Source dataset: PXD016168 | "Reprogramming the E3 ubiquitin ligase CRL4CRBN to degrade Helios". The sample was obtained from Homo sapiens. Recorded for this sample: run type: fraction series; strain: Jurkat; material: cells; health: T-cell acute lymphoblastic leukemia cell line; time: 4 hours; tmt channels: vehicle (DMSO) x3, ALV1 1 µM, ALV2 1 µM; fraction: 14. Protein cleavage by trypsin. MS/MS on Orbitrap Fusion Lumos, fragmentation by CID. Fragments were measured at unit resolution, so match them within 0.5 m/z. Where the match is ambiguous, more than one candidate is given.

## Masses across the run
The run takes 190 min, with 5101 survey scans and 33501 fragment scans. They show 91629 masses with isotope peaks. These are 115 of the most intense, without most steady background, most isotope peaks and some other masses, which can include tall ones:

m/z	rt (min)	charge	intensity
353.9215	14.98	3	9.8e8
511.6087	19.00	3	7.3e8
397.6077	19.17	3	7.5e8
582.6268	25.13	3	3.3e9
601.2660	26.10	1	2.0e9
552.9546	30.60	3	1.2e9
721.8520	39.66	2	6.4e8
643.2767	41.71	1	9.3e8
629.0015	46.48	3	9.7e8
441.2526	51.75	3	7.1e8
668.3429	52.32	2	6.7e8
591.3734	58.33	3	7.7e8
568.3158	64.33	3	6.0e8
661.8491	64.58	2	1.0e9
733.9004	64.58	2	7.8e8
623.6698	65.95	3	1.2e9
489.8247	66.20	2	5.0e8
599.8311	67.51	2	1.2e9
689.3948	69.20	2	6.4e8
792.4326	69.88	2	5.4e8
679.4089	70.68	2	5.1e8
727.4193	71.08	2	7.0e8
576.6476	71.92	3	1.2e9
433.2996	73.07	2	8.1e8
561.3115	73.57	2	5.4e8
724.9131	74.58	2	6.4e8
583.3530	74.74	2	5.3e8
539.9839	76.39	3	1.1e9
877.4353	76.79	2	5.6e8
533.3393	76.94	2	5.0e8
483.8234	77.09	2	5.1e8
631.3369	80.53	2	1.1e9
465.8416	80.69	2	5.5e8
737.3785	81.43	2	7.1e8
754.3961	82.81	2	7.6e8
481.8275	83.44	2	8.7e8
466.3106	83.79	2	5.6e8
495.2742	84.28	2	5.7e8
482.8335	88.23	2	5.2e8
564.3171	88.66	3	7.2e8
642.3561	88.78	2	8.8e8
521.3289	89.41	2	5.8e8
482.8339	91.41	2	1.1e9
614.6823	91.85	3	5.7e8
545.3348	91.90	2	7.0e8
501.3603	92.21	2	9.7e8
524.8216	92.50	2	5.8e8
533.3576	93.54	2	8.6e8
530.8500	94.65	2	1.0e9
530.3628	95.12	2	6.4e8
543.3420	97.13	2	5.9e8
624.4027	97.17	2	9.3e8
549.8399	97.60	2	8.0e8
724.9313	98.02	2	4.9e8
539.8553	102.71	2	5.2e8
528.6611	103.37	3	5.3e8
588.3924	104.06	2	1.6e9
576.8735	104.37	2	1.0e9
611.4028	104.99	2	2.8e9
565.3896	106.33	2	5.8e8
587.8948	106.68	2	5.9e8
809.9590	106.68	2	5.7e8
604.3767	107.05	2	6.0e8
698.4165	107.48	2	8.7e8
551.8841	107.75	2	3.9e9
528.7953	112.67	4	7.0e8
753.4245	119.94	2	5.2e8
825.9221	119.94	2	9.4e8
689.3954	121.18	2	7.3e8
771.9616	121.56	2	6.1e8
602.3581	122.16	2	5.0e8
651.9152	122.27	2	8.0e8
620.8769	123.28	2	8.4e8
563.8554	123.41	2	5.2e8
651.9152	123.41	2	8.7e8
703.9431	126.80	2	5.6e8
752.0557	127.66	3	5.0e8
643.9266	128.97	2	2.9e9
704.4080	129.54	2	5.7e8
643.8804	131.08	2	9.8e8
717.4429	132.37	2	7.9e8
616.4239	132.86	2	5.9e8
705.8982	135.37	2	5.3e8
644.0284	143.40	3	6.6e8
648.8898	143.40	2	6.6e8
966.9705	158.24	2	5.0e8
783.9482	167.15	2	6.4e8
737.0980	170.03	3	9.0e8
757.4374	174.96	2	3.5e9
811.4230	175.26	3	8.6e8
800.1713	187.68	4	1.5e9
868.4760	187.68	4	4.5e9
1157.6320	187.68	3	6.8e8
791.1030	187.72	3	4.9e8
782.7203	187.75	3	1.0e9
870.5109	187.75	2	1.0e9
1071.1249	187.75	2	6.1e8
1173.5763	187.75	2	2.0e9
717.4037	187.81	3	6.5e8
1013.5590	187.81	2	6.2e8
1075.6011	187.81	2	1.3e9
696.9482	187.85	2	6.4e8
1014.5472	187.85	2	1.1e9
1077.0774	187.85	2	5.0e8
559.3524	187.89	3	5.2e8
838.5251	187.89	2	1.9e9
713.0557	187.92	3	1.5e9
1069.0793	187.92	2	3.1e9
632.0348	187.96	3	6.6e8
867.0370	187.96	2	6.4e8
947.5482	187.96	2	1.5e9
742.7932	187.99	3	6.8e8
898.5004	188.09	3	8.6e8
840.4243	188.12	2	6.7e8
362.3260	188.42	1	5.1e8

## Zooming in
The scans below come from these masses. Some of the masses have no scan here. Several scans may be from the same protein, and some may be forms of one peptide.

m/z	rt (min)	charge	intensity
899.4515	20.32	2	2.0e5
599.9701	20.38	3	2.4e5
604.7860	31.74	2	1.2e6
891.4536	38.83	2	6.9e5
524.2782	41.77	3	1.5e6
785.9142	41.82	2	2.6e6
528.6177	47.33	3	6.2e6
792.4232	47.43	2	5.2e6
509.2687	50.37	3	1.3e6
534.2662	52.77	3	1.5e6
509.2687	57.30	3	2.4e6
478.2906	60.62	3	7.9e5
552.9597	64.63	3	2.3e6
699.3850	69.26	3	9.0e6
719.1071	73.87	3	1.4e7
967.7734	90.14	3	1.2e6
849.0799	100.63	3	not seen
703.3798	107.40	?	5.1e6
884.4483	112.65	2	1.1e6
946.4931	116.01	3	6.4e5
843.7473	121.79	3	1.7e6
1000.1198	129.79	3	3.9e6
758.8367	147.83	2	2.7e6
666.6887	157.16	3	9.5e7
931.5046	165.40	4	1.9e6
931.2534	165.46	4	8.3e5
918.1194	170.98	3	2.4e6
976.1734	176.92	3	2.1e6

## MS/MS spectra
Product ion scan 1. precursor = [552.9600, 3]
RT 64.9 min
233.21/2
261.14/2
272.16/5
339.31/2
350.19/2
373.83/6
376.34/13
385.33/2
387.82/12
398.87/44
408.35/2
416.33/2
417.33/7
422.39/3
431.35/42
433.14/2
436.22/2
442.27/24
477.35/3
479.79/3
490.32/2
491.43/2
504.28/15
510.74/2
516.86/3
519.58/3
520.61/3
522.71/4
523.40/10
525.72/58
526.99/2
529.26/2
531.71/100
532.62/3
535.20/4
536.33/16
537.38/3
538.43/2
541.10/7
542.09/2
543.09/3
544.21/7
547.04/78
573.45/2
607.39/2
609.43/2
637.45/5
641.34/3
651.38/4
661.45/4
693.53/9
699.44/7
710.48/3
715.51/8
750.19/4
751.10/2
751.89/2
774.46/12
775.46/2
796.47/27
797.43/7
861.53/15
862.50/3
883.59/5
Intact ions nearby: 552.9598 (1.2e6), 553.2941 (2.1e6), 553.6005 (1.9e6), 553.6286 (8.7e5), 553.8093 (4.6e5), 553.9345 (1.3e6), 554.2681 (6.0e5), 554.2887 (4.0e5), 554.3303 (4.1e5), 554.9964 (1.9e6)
Likeliest peptide: [TMT6plex]-M[Oxidation]IFHSPYC[Carbamidomethyl]K[TMT6plex] (very strong, 99%)
Fragment annotation: 376.34: y1, 387.82: b4(2+), 398.87: y4(2+), 431.35: b5(2+), 442.27: y5(2+), 479.79: b6(2+), 490.32: b2, 536.33: y2, 537.38: y2 M+1, 547.04: prec-H2O(3+), 637.45: b3, 699.44: y3, 774.46: b4, 775.46: b4 M+1, 796.47: y4, 797.43: y4 M+1, 861.53: b5, 862.50: b5 M+1, 883.59: y5

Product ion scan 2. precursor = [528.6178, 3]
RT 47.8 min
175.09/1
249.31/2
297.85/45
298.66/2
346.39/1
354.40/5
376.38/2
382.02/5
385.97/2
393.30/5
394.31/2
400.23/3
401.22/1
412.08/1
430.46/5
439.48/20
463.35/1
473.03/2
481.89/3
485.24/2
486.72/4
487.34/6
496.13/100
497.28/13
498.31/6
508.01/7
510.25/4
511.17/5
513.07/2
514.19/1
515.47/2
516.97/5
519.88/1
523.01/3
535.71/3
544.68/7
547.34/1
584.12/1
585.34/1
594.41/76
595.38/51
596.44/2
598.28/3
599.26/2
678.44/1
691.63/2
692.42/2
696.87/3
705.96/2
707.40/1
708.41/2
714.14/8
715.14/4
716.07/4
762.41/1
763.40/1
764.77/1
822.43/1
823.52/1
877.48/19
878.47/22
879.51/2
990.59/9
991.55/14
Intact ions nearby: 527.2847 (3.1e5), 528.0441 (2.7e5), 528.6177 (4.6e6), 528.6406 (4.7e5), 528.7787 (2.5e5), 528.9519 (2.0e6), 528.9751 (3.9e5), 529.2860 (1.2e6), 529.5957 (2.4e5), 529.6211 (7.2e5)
Likeliest peptide: [TMT6plex]-YPGSGADLPPPQR (very strong, 99%)
Fragment annotation: 249.31: y4(2+), 297.85: y5(2+), 354.40: y6(2+), 393.30: b1, 394.31: b1 M+1, 400.23: y3, 430.46: b7-H2O(2+), 439.48: b7(2+), 496.13: b8(2+), 594.41: y5, 877.48: b7, 990.59: b8

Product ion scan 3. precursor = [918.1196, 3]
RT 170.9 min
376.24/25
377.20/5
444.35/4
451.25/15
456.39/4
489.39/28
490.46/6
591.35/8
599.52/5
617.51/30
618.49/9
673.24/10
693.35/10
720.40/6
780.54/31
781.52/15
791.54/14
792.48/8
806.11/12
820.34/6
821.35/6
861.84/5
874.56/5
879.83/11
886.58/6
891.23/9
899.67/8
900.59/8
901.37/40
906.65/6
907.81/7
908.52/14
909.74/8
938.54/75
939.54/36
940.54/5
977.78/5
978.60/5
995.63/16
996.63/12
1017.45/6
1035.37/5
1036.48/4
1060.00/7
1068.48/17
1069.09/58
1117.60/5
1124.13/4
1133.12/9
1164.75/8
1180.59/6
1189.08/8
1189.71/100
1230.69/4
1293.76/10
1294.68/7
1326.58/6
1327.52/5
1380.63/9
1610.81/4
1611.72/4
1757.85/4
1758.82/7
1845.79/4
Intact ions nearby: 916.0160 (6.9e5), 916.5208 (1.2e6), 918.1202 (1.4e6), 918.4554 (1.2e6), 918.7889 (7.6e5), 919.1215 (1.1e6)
Likeliest peptide: [TMT6plex]-TLFEAM[Oxidation]PEESDDFSQYQLK[TMT6plex] (very strong, 99%)
Fragment annotation: 376.24: y1, 377.20: y1 M+1, 444.35: b2, 489.39: y2, 490.46: y2 M+1, 591.35: b3, 599.52: y3-H2O, 617.51: y3, 618.49: y3 M+1, 720.40: b4, 780.54: y4, 781.52: y4 M+1, 791.54: b5, 792.48: b5 M+1, 806.11: b12(2+), 879.83: b13(2+), 938.54: b6, 939.54: b6 M+1, 995.63: y6, 996.63: y6 M+1, 1068.48: b16(2+), 1164.75: b8, 1189.08: b18(2+), 1293.76: b9, 1294.68: b9 M+1, 1380.63: b10, 1610.81: b12, 1611.72: b12 M+1, 1757.85: b13

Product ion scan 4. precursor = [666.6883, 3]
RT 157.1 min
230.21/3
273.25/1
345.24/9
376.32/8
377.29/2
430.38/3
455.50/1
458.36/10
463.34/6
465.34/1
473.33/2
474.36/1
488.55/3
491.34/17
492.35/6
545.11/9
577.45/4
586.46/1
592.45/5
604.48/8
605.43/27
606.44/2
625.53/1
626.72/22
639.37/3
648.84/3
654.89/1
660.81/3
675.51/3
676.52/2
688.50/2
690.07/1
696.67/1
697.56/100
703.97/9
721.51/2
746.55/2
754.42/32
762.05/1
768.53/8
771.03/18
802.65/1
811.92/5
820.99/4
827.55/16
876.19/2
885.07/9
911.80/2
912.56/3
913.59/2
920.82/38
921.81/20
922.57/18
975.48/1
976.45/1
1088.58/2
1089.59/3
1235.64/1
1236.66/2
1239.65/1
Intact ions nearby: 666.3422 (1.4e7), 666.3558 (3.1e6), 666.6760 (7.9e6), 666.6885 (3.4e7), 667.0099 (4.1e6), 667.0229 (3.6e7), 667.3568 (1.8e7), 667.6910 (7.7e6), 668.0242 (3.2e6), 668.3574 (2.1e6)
Likeliest peptide: [TMT6plex]-DMEPLTTLEFSEK[TMT6plex] (very strong, 98%)
Fragment annotation: 345.24: b1, 376.32: y1, 377.29: y1 M+1, 458.36: b2-H2O, 491.34: y6(2+), 577.45: a3, 605.43: b3, 606.44: b3 M+1, 648.84: y9(2+), 660.81: prec-H2O(3+), 697.56: y10(2+), 703.97: b10(2+), 721.51: y4-H2O, 811.92: b12(2+), 827.55: y12(2+)

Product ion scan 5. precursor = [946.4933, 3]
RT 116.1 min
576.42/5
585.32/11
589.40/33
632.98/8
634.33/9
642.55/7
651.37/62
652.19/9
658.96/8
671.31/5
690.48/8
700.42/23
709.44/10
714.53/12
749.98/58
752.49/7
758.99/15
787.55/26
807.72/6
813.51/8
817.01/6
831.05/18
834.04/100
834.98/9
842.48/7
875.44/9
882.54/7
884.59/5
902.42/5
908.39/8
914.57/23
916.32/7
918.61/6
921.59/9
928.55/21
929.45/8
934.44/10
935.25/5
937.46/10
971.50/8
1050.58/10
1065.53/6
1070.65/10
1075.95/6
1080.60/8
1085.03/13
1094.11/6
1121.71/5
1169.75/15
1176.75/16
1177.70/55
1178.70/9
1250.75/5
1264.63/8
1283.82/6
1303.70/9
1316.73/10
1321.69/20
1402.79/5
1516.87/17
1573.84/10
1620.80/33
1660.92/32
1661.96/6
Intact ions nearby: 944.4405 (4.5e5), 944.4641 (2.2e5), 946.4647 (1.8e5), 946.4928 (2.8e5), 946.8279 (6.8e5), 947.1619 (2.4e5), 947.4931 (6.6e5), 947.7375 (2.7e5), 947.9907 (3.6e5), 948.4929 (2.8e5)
Likeliest peptide: [TMT6plex]-AGGTSSPSPVVFTVGSPPSGSTPPQGPR (strong, 90%)
Fragment annotation: 585.32: b5-H2O or b11(2+), 589.40: y12(2+), 632.98: y13(2+), 634.33: y6-NH3, 651.37: y6, 652.19: y6 M+1, 658.96: b12(2+), 690.48: b6, 709.44: b13(2+), 749.98: b14-H2O(2+), 752.49: y7, 758.99: b14(2+), 787.55: b7 or b15(2+), 831.05: b16(2+), 884.59: y18(2+), 934.44: y19(2+), 971.50: b9, 1065.53: y22-H2O(2+), 1070.65: b10, 1080.60: y11, 1085.03: b22-H2O(2+), 1094.11: b22(2+), 1169.75: b11, 1177.70: y12, 1178.70: y12 M+1, 1264.63: y13, 1283.82: b26(2+), 1303.70: y14-H2O, 1316.73: b12, 1321.69: y14, 1402.79: y15-H2O, 1516.87: b14, 1573.84: b15, 1660.92: b16, 1661.96: b16 M+1

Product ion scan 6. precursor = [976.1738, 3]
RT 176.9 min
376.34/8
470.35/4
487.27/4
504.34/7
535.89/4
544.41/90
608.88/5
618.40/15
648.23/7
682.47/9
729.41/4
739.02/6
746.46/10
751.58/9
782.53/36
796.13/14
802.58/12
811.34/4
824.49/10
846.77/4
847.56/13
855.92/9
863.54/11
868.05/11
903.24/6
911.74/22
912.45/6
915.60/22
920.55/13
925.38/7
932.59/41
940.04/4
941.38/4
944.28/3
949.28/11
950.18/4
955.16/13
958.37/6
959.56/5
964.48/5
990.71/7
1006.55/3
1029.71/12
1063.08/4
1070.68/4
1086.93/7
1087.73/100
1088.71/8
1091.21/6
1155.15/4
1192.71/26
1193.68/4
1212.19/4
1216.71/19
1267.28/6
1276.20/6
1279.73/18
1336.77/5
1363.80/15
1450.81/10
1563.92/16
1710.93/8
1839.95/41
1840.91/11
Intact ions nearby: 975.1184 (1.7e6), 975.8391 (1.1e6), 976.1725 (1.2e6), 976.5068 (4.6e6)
Likeliest peptide: [TMT6plex]-LGSSDILNYSGNLM[Oxidation]EPPFQNQK[TMT6plex] (very strong, 99%)
Fragment annotation: 376.34: y1, 504.34: y2, 544.41: y7(2+), 608.88: y8(2+), 618.40: y3, 682.47: y9(2+), 729.41: y4-NH3, 739.02: y10(2+), 746.46: y4, 782.53: b13(2+), 796.13: y11(2+), 802.58: b6, 824.49: y12(2+), 855.92: b14(2+), 868.05: y13(2+), 911.74: b15-H2O(2+), 915.60: b7, 920.55: b15(2+), 949.28: y14(2+), 990.71: y6, 1006.55: y15(2+), 1029.71: b8, 1063.08: y16(2+), 1070.68: y7-NH3, 1087.73: y7, 1088.71: y7 M+1, 1091.21: b18(2+), 1155.15: b19(2+), 1192.71: b9, 1193.68: b9 M+1, 1216.71: y8, 1267.28: b21-H2O(2+), 1276.20: b21(2+), 1279.73: b10, 1336.77: b11, 1363.80: y9, 1450.81: b12, 1563.92: b13, 1710.93: b14, 1839.95: b15, 1840.91: b15 M+1

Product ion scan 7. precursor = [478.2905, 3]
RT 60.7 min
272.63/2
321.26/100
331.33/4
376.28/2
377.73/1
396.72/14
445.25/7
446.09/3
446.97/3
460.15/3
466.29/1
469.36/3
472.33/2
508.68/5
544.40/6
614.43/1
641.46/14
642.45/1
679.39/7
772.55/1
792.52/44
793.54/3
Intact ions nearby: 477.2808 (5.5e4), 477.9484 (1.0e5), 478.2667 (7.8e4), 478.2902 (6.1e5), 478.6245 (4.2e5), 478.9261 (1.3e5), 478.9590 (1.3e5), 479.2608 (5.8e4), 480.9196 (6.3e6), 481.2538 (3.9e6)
Likeliest peptide: [TMT6plex]-TGGAYIPPAK[TMT6plex] (very strong, 99%)
Fragment annotation: 272.63: y3(2+), 321.26: y4(2+), 376.28: y1, 396.72: b6(2+), 445.25: b3, 446.09: b3 M+1, 472.33: prec-H2O(3+), 544.40: y3, 641.46: y4, 642.45: y4 M+1, 679.39: b5, 792.52: b6, 793.54: b6 M+1

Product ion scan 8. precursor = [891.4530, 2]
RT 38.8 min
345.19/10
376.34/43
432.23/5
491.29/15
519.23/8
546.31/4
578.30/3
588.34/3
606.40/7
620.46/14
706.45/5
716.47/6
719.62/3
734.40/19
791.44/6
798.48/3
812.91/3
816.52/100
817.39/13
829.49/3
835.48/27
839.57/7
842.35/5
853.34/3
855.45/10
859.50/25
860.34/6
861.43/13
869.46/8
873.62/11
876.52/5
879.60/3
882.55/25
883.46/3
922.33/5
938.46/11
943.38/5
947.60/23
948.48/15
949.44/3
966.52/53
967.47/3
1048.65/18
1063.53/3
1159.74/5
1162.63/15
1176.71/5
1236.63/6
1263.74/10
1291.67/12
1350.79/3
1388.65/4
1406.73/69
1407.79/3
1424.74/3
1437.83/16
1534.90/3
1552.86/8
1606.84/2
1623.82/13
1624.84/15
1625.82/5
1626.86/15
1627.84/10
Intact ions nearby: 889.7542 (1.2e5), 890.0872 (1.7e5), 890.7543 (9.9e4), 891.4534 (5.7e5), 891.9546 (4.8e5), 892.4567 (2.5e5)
Likeliest peptide: [TMT6plex]-DSSSQTMPVEDK[TMT6plex] (very strong, 99%)
Fragment annotation: 345.19: b1, 376.34: y1, 432.23: b2, 491.29: a3 or y2, 519.23: b3, 578.30: a4, 588.34: b4-H2O, 606.40: b4, 620.46: y3, 706.45: a5, 716.47: b5-H2O, 734.40: b5, 798.48: y5-H2O, 816.52: y5, 817.39: y5 M+1, 835.48: b6, 882.55: prec-H2O(2+), 947.60: y6, 966.52: b7, 967.47: b7 M+1, 1048.65: y7, 1063.53: b8, 1159.74: y8-NH3, 1162.63: b9, 1176.71: y8, 1263.74: y9, 1291.67: b10, 1350.79: y10, 1388.65: b11-H2O, 1406.73: b11, 1407.79: b11 M+1, 1437.83: y11

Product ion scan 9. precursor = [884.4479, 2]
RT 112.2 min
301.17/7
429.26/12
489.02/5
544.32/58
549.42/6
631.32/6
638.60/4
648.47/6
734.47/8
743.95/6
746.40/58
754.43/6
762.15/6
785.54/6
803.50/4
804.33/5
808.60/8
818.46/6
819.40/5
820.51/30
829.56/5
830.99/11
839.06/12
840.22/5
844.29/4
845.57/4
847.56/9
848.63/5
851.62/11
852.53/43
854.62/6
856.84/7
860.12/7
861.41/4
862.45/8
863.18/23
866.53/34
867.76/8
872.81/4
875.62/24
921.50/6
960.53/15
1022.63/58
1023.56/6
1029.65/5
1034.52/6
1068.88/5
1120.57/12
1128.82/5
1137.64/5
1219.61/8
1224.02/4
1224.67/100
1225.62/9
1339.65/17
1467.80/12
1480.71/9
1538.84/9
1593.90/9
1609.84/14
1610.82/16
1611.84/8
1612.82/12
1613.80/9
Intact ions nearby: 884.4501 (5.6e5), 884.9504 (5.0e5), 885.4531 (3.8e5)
Likeliest peptide: [TMT6plex]-AQDSDTLC[Carbamidomethyl]VGGFIR (very strong, 99%)
Fragment annotation: 301.17: b1, 429.26: b2, 544.32: b3, 549.42: y5, 648.47: y6, 734.47: y13(2+), 746.40: b5, 808.60: y7, 829.56: b6-H2O, 847.56: b6, 848.63: b6 M+1, 875.62: prec-H2O(2+), 921.50: y8, 960.53: b7, 1022.63: y9, 1023.56: y9 M+1, 1120.57: b8, 1137.64: y10, 1219.61: b9, 1224.67: y11, 1225.62: y11 M+1, 1339.65: y12, 1467.80: y13, 1480.71: b12, 1593.90: b13

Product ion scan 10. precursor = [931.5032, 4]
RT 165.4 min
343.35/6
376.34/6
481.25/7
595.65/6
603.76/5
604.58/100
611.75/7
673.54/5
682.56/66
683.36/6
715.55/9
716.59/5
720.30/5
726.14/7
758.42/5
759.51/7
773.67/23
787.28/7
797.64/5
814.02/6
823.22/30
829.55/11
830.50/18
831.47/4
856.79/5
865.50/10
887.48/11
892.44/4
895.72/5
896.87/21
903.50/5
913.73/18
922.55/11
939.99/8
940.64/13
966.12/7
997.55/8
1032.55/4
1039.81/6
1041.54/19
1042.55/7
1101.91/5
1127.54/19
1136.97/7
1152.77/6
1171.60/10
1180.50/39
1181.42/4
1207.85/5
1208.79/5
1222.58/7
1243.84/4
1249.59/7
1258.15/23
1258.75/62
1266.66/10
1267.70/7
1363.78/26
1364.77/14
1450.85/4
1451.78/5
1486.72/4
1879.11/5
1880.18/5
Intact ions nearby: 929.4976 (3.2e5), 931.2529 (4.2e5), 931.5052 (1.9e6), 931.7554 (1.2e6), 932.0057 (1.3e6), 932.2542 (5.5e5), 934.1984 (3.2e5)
Likeliest peptide: [TMT6plex]-LPK[TMT6plex]PPTDPLGAVFSPPQASPPQPSHGLQSC[Carbamidomethyl]R with an M+1 precursor (strong, 90%)
Fragment annotation: 343.35: b1, 604.58: b7(2+), 682.56: y12(2+), 720.30: y6, 773.67: b11(2+), 797.64: b3, 823.22: b12(2+), 896.87: b13(2+), 913.73: y17-H2O(2+), 922.55: y17(2+), 939.99: b14(2+), 966.12: y18(2+), 1039.81: y19(2+), 1041.54: y9, 1042.55: y9 M+1, 1127.54: y30(3+) or b18-H2O(2+), 1136.97: b18(2+), 1171.60: b19-H2O(2+) or b19-NH3(2+), 1180.50: b19(2+), 1207.85: b7, 1258.15: y24(2+), 1266.66: y11, 1267.70: y11 M+1, 1363.78: y12, 1364.77: y12 M+1, 1450.85: y13, 1879.11: b14, 1880.18: b14 M+1

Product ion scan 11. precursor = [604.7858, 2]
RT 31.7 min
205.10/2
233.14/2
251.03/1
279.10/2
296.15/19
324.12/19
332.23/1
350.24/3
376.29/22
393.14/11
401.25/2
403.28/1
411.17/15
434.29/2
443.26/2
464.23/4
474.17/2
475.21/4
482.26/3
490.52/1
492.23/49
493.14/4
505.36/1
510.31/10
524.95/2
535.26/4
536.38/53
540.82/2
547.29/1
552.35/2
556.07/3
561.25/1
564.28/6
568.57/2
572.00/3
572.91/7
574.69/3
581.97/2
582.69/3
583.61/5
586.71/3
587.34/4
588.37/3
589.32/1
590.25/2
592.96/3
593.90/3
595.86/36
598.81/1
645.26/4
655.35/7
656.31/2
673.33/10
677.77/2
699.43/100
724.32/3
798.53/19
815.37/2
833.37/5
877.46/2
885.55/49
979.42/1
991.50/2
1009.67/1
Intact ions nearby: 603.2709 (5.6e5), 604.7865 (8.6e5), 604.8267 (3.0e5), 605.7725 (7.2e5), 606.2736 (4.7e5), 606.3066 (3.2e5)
Likeliest peptide: C[Carbamidomethyl]YSVYC[Carbamidomethyl]K[TMT6plex] (very strong, 99%)
Fragment annotation: 296.15: a2, 324.12: b2, 376.29: y1, 393.14: b3-H2O, 411.17: b3, 482.26: a4, 492.23: b4-H2O, 493.14: b4-H2O M+1, 510.31: b4, 524.95: y6(2+), 536.38: y2, 595.86: prec-H2O(2+), 655.35: b5-H2O, 656.31: b5-H2O M+1, 673.33: b5, 699.43: y3, 798.53: y4, 815.37: b6-H2O, 833.37: b6, 885.55: y5

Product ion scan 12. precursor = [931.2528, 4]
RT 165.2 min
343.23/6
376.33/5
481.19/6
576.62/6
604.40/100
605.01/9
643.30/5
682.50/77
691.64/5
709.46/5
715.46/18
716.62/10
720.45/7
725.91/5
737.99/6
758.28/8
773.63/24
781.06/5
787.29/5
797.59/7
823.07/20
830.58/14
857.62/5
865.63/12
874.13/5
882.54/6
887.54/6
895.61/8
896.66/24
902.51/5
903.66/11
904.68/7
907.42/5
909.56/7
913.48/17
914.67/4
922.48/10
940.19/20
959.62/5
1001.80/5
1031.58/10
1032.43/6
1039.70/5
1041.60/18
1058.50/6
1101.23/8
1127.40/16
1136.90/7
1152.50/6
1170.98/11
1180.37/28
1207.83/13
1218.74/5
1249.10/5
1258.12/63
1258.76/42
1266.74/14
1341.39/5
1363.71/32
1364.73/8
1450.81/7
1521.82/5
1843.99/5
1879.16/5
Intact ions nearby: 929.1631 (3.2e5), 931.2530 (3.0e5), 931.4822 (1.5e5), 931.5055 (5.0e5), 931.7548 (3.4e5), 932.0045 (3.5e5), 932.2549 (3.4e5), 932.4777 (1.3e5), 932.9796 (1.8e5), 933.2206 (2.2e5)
Likeliest peptide: [TMT6plex]-LPK[TMT6plex]PPTDPLGAVFSPPQASPPQPSHGLQSC[Carbamidomethyl]R (very strong, 99%)
Fragment annotation: 343.23: b1, 604.40: b7(2+), 682.50: y12(2+), 709.46: b9(2+), 720.45: y6, 725.91: y13(2+), 737.99: b10(2+), 773.63: b11(2+), 797.59: b3, 823.07: b12(2+), 857.62: y7, 874.13: y16(2+), 896.66: b13(2+), 913.48: y17-H2O(2+), 922.48: y17(2+), 940.19: b14(2+), 1039.70: y19(2+), 1041.60: y9, 1127.40: y30(3+), 1136.90: b18(2+), 1152.50: y10-NH3, 1180.37: b19(2+), 1207.83: b7, 1258.12: y24(2+), 1266.74: y11, 1341.39: b22(2+), 1363.71: y12, 1364.73: y12 M+1, 1450.81: y13, 1521.82: y14, 1843.99: y17, 1879.16: b14

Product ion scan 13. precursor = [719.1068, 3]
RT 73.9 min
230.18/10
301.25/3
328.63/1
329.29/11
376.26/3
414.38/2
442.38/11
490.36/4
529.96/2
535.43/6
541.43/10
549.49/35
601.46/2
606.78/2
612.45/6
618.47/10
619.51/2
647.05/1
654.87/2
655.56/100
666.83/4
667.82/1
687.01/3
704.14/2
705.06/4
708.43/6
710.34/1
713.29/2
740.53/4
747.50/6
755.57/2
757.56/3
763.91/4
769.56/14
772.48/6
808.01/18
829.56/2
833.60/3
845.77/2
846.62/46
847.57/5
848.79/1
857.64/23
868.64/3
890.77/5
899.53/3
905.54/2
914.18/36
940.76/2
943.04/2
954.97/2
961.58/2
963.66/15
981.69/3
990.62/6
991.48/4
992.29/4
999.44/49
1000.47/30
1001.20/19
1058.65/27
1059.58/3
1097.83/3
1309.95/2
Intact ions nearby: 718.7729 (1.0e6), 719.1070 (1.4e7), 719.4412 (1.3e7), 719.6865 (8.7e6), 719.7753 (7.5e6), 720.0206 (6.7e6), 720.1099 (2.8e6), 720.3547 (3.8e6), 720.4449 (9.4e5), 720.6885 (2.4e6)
Likeliest peptide: [TMT6plex]-VIVAQK[TMT6plex]PDVEQNK[TMT6plex] (very strong, 99%)
Fragment annotation: 301.25: a1, 329.29: b1, 376.26: y1, 442.38: b2, 490.36: y2, 541.43: b3, 549.49: b6(2+), 612.45: b4, 618.47: y3, 619.51: y3 M+1, 655.56: b8(2+), 705.06: b9(2+), 708.43: y8(2+), 740.53: b5, 747.50: y4, 769.56: b10(2+), 772.48: y9(2+), 808.01: y10(2+), 833.60: b11(2+), 846.62: y5, 847.57: y5 M+1, 857.64: y11(2+), 890.77: b12(2+), 914.18: y12(2+), 961.58: y6, 1058.65: y7, 1059.58: y7 M+1, 1097.83: b6, 1309.95: b8

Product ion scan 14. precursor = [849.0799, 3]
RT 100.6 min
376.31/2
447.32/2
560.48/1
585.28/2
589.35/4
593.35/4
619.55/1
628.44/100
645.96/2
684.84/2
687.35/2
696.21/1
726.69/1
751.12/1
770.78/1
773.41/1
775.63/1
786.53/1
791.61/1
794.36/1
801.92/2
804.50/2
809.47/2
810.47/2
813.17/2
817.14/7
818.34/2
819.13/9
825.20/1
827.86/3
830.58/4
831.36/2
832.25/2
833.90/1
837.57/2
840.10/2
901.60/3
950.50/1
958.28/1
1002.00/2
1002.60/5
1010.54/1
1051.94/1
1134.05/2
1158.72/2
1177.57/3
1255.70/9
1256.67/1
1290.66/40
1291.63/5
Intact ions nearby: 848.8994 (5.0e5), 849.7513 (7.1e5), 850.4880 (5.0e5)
Likeliest peptide: [TMT6plex]-M[Oxidation]DTPEDQDLPPC[Carbamidomethyl]PEDIAK[TMT6plex] (very strong, 99%)
Fragment annotation: 447.32: y2, 589.35: b8(2+), 593.35: b3, 628.44: y9(2+), 645.96: b9(2+), 684.84: y10(2+), 901.60: y6, 1158.72: y8, 1177.57: b8, 1255.70: y9, 1256.67: y9 M+1, 1290.66: b9, 1291.63: b9 M+1

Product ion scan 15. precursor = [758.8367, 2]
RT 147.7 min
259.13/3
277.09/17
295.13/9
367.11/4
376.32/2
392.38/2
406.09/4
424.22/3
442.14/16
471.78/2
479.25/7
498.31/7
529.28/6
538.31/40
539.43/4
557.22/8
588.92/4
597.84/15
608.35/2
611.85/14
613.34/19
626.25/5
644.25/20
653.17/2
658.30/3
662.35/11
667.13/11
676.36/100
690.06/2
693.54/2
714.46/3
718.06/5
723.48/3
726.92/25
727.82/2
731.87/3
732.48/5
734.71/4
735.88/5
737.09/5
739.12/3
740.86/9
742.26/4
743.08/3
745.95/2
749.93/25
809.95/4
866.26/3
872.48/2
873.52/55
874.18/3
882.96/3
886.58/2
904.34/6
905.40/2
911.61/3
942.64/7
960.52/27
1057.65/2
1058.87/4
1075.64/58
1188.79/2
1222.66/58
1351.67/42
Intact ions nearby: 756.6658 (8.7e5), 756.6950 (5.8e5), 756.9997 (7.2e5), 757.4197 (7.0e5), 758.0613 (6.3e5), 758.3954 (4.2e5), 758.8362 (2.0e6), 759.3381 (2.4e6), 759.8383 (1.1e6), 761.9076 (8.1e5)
Likeliest peptide: [TMT6plex]-HMDFLSDFEM[Oxidation] (very strong, 99%)
Fragment annotation: 277.09: y2-H2O, 295.13: y2, 424.22: y3-H2O, 442.14: y3, 498.31: b2, 538.31: b7(2+), 557.22: y4, 611.85: b8(2+), 613.34: b3, 626.25: y5-H2O, 644.25: y5, 676.36: b9(2+), 732.48: a4, 749.93: prec-H2O(2+), 873.52: b5, 904.34: y7, 905.40: y7 M+1, 942.64: b6-H2O, 960.52: b6, 1057.65: b7-H2O, 1075.64: b7, 1222.66: b8, 1351.67: b9

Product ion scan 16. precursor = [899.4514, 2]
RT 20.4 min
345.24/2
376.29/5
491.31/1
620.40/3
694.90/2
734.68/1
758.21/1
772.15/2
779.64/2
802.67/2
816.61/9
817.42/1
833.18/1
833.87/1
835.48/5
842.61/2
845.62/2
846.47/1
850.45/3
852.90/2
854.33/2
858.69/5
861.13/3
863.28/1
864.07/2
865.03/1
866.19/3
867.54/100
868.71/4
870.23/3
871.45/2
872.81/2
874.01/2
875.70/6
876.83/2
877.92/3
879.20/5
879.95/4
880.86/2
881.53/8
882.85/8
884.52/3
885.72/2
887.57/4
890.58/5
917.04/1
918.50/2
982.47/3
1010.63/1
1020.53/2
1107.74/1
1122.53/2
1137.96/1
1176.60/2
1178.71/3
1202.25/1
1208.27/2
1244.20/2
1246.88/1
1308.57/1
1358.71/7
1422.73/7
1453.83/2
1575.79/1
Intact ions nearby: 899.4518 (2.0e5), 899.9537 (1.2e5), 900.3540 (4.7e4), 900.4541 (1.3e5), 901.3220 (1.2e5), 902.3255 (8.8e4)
Compared with scan 8, the neutral mass is about 16.00 Da heavier. Shared peaks include that scan's b6, y1, y3 and y5. Moved by the same mass: that scan's b7 to 982.47, b9 to 1178.71, b11 to 1422.73.
Likeliest peptide: [TMT6plex]-DSSSQTM[Oxidation]PVEDK[TMT6plex] (strong, 90%)
Fragment annotation: 376.29: y1, 620.40: y3, 816.61: y5, 835.48: b6, 890.58: prec-H2O(2+), 982.47: b7, 1178.71: b9, 1422.73: b11

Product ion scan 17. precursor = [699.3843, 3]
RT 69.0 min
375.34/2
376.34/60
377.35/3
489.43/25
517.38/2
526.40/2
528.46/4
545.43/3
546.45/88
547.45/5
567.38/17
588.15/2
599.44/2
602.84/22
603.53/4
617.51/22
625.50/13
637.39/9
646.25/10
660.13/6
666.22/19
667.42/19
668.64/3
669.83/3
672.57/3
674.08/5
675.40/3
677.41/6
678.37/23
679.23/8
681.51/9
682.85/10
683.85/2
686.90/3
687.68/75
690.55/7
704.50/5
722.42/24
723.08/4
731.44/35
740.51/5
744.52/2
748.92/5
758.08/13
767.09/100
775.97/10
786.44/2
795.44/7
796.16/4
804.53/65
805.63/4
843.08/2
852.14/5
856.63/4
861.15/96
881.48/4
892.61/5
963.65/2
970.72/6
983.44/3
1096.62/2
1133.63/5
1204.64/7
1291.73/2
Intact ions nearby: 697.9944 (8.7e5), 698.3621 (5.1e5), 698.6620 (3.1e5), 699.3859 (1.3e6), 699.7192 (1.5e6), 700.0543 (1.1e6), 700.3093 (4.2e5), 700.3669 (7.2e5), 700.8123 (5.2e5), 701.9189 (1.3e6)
Likeliest peptide: [TMT6plex]-PQAVGSSNYASTSAGLK[TMT6plex] (very strong, 99%)
Fragment annotation: 376.34: y1, 377.35: y1 M+1, 489.43: y2, 526.40: b3, 528.46: y3-H2O, 546.45: y3, 547.45: y3 M+1, 567.38: b9(2+), 599.44: y4-H2O, 602.84: b10(2+), 617.51: y4, 625.50: b4, 637.39: b11-H2O(2+), 646.25: b11(2+), 704.50: y5, 731.44: b13-H2O(2+), 740.51: b13(2+), 767.09: b14-H2O(2+), 775.97: b14(2+), 795.44: b15-H2O(2+), 804.53: b15(2+), 856.63: b7, 861.15: b16(2+), 892.61: y7, 963.65: y8, 970.72: b8, 1133.63: b9, 1204.64: b10, 1291.73: b11

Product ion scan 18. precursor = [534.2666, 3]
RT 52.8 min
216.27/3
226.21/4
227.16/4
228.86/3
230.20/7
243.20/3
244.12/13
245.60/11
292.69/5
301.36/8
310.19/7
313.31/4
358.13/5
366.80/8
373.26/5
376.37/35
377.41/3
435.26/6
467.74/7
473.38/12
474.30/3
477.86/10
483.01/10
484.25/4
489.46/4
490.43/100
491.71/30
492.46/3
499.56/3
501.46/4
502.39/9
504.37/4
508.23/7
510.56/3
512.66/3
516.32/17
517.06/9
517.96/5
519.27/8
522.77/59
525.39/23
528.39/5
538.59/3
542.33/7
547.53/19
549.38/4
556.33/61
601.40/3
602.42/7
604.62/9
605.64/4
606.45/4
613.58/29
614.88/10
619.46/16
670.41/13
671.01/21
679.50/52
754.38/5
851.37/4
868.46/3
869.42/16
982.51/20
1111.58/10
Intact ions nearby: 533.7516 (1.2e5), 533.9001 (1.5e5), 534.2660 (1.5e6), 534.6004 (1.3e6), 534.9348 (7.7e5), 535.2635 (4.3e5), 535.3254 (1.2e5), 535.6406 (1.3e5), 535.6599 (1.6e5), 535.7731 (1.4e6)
Likeliest peptide: DQEMHIDLENK[TMT6plex] (very strong, 99%)
Fragment annotation: 216.27: a2, 226.21: b2-H2O, 227.16: b2-NH3, 244.12: b2, 366.80: y4(2+) or y7(3+), 373.26: b3, 376.37: y1, 377.41: y1 M+1, 435.26: b7(2+), 473.38: y2-NH3, 474.30: y2-NH3 M+1, 483.01: b8-H2O(2+), 490.43: y2, 491.71: b8(2+), 504.37: b4, 547.53: b9-H2O(2+), 549.38: y7(2+), 556.33: b9(2+), 601.40: y3-H2O, 602.42: y3-NH3, 604.62: b10-H2O(2+), 613.58: b10(2+), 614.88: y8(2+), 619.46: y3, 670.41: y9-H2O(2+), 679.50: y9(2+), 754.38: b6, 851.37: b7-H2O, 869.42: b7, 982.51: b8, 1111.58: b9

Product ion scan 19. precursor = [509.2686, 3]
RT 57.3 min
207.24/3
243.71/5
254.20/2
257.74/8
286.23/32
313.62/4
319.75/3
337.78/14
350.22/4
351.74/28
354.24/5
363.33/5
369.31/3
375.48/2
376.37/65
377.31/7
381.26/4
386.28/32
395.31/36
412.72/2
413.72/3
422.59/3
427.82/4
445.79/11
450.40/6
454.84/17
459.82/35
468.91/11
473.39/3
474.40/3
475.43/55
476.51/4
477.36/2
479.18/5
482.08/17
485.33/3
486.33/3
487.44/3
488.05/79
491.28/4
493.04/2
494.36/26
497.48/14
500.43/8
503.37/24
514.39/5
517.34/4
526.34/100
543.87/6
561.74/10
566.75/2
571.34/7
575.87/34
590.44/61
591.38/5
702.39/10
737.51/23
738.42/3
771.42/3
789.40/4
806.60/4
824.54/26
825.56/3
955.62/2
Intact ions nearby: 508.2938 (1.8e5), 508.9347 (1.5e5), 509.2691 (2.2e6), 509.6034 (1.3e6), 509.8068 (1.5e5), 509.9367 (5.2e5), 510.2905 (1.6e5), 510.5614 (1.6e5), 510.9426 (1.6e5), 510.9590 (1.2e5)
Likeliest peptide: [TMT6plex]-M[Oxidation]HGMSFDVK[TMT6plex] (very strong, 99%)
Fragment annotation: 257.74: b2(2+), 286.23: b3(2+), 351.74: b4(2+), 369.31: y4(2+), 376.37: y1, 386.28: b5-H2O(2+), 395.31: b5(2+), 459.82: b6-H2O(2+), 468.91: b6(2+), 475.43: y2, 476.51: y2 M+1, 486.33: a2, 503.37: prec-H2O(3+), 514.39: b2, 526.34: b7(2+), 571.34: b3, 590.44: y3, 591.38: y3 M+1, 702.39: b4, 737.51: y4, 738.42: y4 M+1, 771.42: b5-H2O, 789.40: b5, 824.54: y5, 825.56: y5 M+1, 955.62: y6

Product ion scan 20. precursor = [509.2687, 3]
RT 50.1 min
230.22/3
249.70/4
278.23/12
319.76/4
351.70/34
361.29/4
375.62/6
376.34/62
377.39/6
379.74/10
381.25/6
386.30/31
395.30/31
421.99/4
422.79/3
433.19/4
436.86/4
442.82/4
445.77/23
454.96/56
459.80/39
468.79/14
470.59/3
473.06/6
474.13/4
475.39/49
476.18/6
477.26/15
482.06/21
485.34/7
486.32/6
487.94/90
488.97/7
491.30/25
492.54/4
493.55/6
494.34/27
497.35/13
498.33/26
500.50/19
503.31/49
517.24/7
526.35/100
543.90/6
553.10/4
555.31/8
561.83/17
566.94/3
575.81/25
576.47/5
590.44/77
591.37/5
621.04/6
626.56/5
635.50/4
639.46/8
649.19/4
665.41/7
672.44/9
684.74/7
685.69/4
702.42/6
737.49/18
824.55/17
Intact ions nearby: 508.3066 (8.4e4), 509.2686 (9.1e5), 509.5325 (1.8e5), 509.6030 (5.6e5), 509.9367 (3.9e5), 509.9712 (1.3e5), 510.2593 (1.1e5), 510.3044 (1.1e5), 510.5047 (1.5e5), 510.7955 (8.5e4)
Same precursor as scan 19, but 7 min earlier. A modification may sit on another residue here, which would move the fragments between the two sites. Recurring here: that scan's b5(2+), b6(2+), b7(2+), y1, y2, y3, y4 and y5.
Likeliest peptide: [TMT6plex]-MHGM[Oxidation]SFDVK[TMT6plex] (very strong, 99%)
Fragment annotation: 278.23: b3(2+), 351.70: b4(2+), 361.29: b1, 376.34: y1, 377.39: y1 M+1, 386.30: b5-H2O(2+), 395.30: b5(2+), 459.80: b6-H2O(2+), 468.79: b6(2+), 475.39: y2, 477.26: y6-H2O(2+), 498.33: b2, 503.31: prec-H2O(3+), 526.35: b7(2+), 555.31: b3, 575.81: b8(2+), 590.44: y3, 591.37: y3 M+1, 702.42: b4, 737.49: y4, 824.55: y5

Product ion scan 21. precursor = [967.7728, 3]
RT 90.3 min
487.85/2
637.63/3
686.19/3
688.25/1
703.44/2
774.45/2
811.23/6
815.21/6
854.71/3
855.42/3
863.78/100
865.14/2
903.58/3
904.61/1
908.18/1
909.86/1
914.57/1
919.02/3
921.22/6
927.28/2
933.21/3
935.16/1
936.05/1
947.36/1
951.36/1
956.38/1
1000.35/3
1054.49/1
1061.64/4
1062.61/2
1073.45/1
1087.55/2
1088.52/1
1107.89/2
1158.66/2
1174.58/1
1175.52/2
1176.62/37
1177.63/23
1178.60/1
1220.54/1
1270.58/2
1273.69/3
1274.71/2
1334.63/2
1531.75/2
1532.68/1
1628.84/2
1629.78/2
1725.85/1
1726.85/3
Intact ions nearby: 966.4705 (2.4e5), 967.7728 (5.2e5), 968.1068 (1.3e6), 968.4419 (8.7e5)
Likeliest peptide: [TMT6plex]-STLGDAEASDPPPPYSDFHPNNQES (strong, 90%)
Fragment annotation: 487.85: b8(2+), 686.19: b12(2+), 815.21: y14(2+), 863.78: y15(2+), 903.58: b7, 904.61: b7 M+1, 921.22: y16(2+), 1000.35: y18(2+), 1061.64: b9, 1062.61: b9 M+1, 1158.66: b10-H2O, 1176.62: b10, 1177.63: b10 M+1, 1273.69: b11, 1274.71: b11 M+1, 1531.75: y13, 1532.68: y13 M+1, 1725.85: y15

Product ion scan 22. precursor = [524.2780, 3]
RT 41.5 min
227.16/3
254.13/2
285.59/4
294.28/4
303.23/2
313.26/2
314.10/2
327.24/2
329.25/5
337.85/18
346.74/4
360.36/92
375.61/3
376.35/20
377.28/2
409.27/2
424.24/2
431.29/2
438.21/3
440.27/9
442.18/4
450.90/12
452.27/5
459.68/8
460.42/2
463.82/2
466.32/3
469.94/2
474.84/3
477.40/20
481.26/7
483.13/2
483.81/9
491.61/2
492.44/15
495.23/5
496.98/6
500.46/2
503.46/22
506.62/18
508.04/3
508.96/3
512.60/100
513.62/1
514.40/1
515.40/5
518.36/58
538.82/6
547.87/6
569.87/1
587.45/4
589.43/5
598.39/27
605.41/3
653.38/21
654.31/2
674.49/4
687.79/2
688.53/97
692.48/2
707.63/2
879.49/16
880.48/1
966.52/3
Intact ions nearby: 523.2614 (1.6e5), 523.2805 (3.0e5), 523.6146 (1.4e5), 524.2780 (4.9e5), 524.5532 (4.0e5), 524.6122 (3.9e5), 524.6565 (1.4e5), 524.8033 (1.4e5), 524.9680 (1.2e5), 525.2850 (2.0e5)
Likeliest peptide: [TMT6plex]-M[Oxidation]EFPESQTK[TMT6plex] (very strong, 99%)
Fragment annotation: 337.85: y4-H2O(2+), 346.74: y4(2+), 376.35: y1, 431.29: b5-H2O(2+), 440.27: b5(2+), 450.90: y6-H2O(2+), 477.40: y2, 483.81: b6(2+), 518.36: prec-H2O(3+), 538.82: b7-H2O(2+), 547.87: b7(2+), 587.45: y3-H2O, 605.41: y3, 653.38: b3, 654.31: b3 M+1, 674.49: y4-H2O, 692.48: y4, 879.49: b5, 880.48: b5 M+1, 966.52: b6

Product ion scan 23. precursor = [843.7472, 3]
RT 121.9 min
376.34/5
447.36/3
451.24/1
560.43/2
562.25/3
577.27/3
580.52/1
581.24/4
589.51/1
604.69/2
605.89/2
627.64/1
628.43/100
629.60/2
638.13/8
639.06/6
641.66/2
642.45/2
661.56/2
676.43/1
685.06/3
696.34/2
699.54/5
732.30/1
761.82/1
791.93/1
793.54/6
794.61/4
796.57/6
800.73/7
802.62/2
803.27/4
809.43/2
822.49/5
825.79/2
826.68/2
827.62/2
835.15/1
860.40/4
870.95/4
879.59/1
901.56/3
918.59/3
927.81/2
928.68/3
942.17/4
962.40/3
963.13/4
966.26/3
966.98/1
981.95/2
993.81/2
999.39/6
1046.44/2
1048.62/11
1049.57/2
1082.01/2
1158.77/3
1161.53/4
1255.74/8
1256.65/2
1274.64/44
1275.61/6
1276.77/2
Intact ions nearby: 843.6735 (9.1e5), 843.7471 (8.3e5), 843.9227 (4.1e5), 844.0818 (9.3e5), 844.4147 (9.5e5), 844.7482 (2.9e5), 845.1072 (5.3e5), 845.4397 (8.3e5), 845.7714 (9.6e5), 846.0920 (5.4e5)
Compared with scan 14, this peptide measures about 16.00 Da lighter. The peaks in common include that scan's y2, y6, y8, y9, y9(2+) and y10(2+). Moved by the same mass, divided by the ion's charge: scan 14's b3 to 577.27, b8 to 1161.53, b9 to 1274.64, b9(2+) to 638.13.
Likeliest peptide: [TMT6plex]-MDTPEDQDLPPC[Carbamidomethyl]PEDIAK[TMT6plex] (very strong, 99%)
Fragment annotation: 376.34: y1, 447.36: y2, 560.43: y3, 577.27: b3, 628.43: y9(2+), 638.13: b9(2+), 685.06: y10(2+), 803.27: b5, 901.56: y6, 918.59: b6, 928.68: y14(2+), 1158.77: y8, 1161.53: b8, 1255.74: y9, 1274.64: b9, 1275.61: b9 M+1

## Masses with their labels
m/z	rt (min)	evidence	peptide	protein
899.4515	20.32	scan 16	[TMT6plex]-DSSSQTM[Oxidation]PVEDK[TMT6plex]	CIZ1
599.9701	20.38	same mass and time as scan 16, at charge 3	[TMT6plex]-DSSSQTM[Oxidation]PVEDK[TMT6plex]	CIZ1
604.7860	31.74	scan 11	C[Carbamidomethyl]YSVYC[Carbamidomethyl]K[TMT6plex]	HMGCS1
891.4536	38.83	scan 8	[TMT6plex]-DSSSQTMPVEDK[TMT6plex]	CIZ1
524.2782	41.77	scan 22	[TMT6plex]-M[Oxidation]EFPESQTK[TMT6plex]	CWC22
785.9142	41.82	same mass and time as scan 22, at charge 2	[TMT6plex]-M[Oxidation]EFPESQTK[TMT6plex]	CWC22
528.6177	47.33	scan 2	[TMT6plex]-YPGSGADLPPPQR	ABRAXAS2
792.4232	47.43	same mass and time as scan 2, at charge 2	[TMT6plex]-YPGSGADLPPPQR	ABRAXAS2
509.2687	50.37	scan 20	[TMT6plex]-MHGM[Oxidation]SFDVK[TMT6plex]	ERCC5
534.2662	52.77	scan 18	DQEMHIDLENK[TMT6plex]	CWC22
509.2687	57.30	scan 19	[TMT6plex]-M[Oxidation]HGMSFDVK[TMT6plex]	ERCC5
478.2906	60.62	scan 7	[TMT6plex]-TGGAYIPPAK[TMT6plex]	CWC22
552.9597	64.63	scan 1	[TMT6plex]-M[Oxidation]IFHSPYC[Carbamidomethyl]K[TMT6plex]	HMGCS1
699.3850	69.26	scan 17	[TMT6plex]-PQAVGSSNYASTSAGLK[TMT6plex]	ABRAXAS2
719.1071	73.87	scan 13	[TMT6plex]-VIVAQK[TMT6plex]PDVEQNK[TMT6plex]	CWC22
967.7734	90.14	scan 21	[TMT6plex]-STLGDAEASDPPPPYSDFHPNNQES	ABRAXAS2
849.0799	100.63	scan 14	[TMT6plex]-M[Oxidation]DTPEDQDLPPC[Carbamidomethyl]PEDIAK[TMT6plex]	CIZ1
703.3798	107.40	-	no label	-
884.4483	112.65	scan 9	[TMT6plex]-AQDSDTLC[Carbamidomethyl]VGGFIR	ANKRD50
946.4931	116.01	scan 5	[TMT6plex]-AGGTSSPSPVVFTVGSPPSGSTPPQGPR	ULK1
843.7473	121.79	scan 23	[TMT6plex]-MDTPEDQDLPPC[Carbamidomethyl]PEDIAK[TMT6plex]	CIZ1
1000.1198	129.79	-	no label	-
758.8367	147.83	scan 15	[TMT6plex]-HMDFLSDFEM[Oxidation]	IWS1
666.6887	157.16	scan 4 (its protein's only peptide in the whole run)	[TMT6plex]-DMEPLTTLEFSEK[TMT6plex]	PTPRD (rests on one peptide)
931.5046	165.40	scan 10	[TMT6plex]-LPK[TMT6plex]PPTDPLGAVFSPPQASPPQPSHGLQSC[Carbamidomethyl]R with an M+1 precursor	ULK1
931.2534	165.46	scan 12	[TMT6plex]-LPK[TMT6plex]PPTDPLGAVFSPPQASPPQPSHGLQSC[Carbamidomethyl]R	ULK1
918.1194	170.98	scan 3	[TMT6plex]-TLFEAM[Oxidation]PEESDDFSQYQLK[TMT6plex]	ERCC5
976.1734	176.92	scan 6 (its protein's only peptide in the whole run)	[TMT6plex]-LGSSDILNYSGNLM[Oxidation]EPPFQNQK[TMT6plex]	TXNDC9 (rests on one peptide)

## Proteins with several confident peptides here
- Scans 1 and 11: 2 peptides of Hydroxymethylglutaryl-CoA synthase, cytoplasmic (HMGCS1, Q01581). These scans cover residues 232-238 and 261-269 of its 520 residues.
- Scans 2, 17 and 21: 3 peptides of BRISC complex subunit Abraxas 2 (ABRAXAS2, Q15018). These scans cover residues 294-318 and 334-363 of its 415 residues.
- Scans 3, 19 and 20: 2 peptides of DNA excision repair protein ERCC-5 (ERCC5, P28715). These scans cover residues 217-235 and 314-322 of its 1186 residues.
- Scans 5, 10 and 12: 2 peptides of Serine/threonine-protein kinase ULK1 (ULK1, O75385). These scans cover residues 570-600 and 743-770 of its 1050 residues.
- Scans 7, 13, 18 and 22: 4 peptides of Pre-mRNA-splicing factor CWC22 homolog (CWC22, Q9HCG8). These scans cover residues 129-138, 479-487, 653-665 and 805-815 of its 908 residues.
- Scans 8, 14, 16 and 23: 2 peptides of Cip1-interacting zinc finger protein (CIZ1, Q9ULV3). These scans cover residues 197-208 and 223-240 of its 898 residues.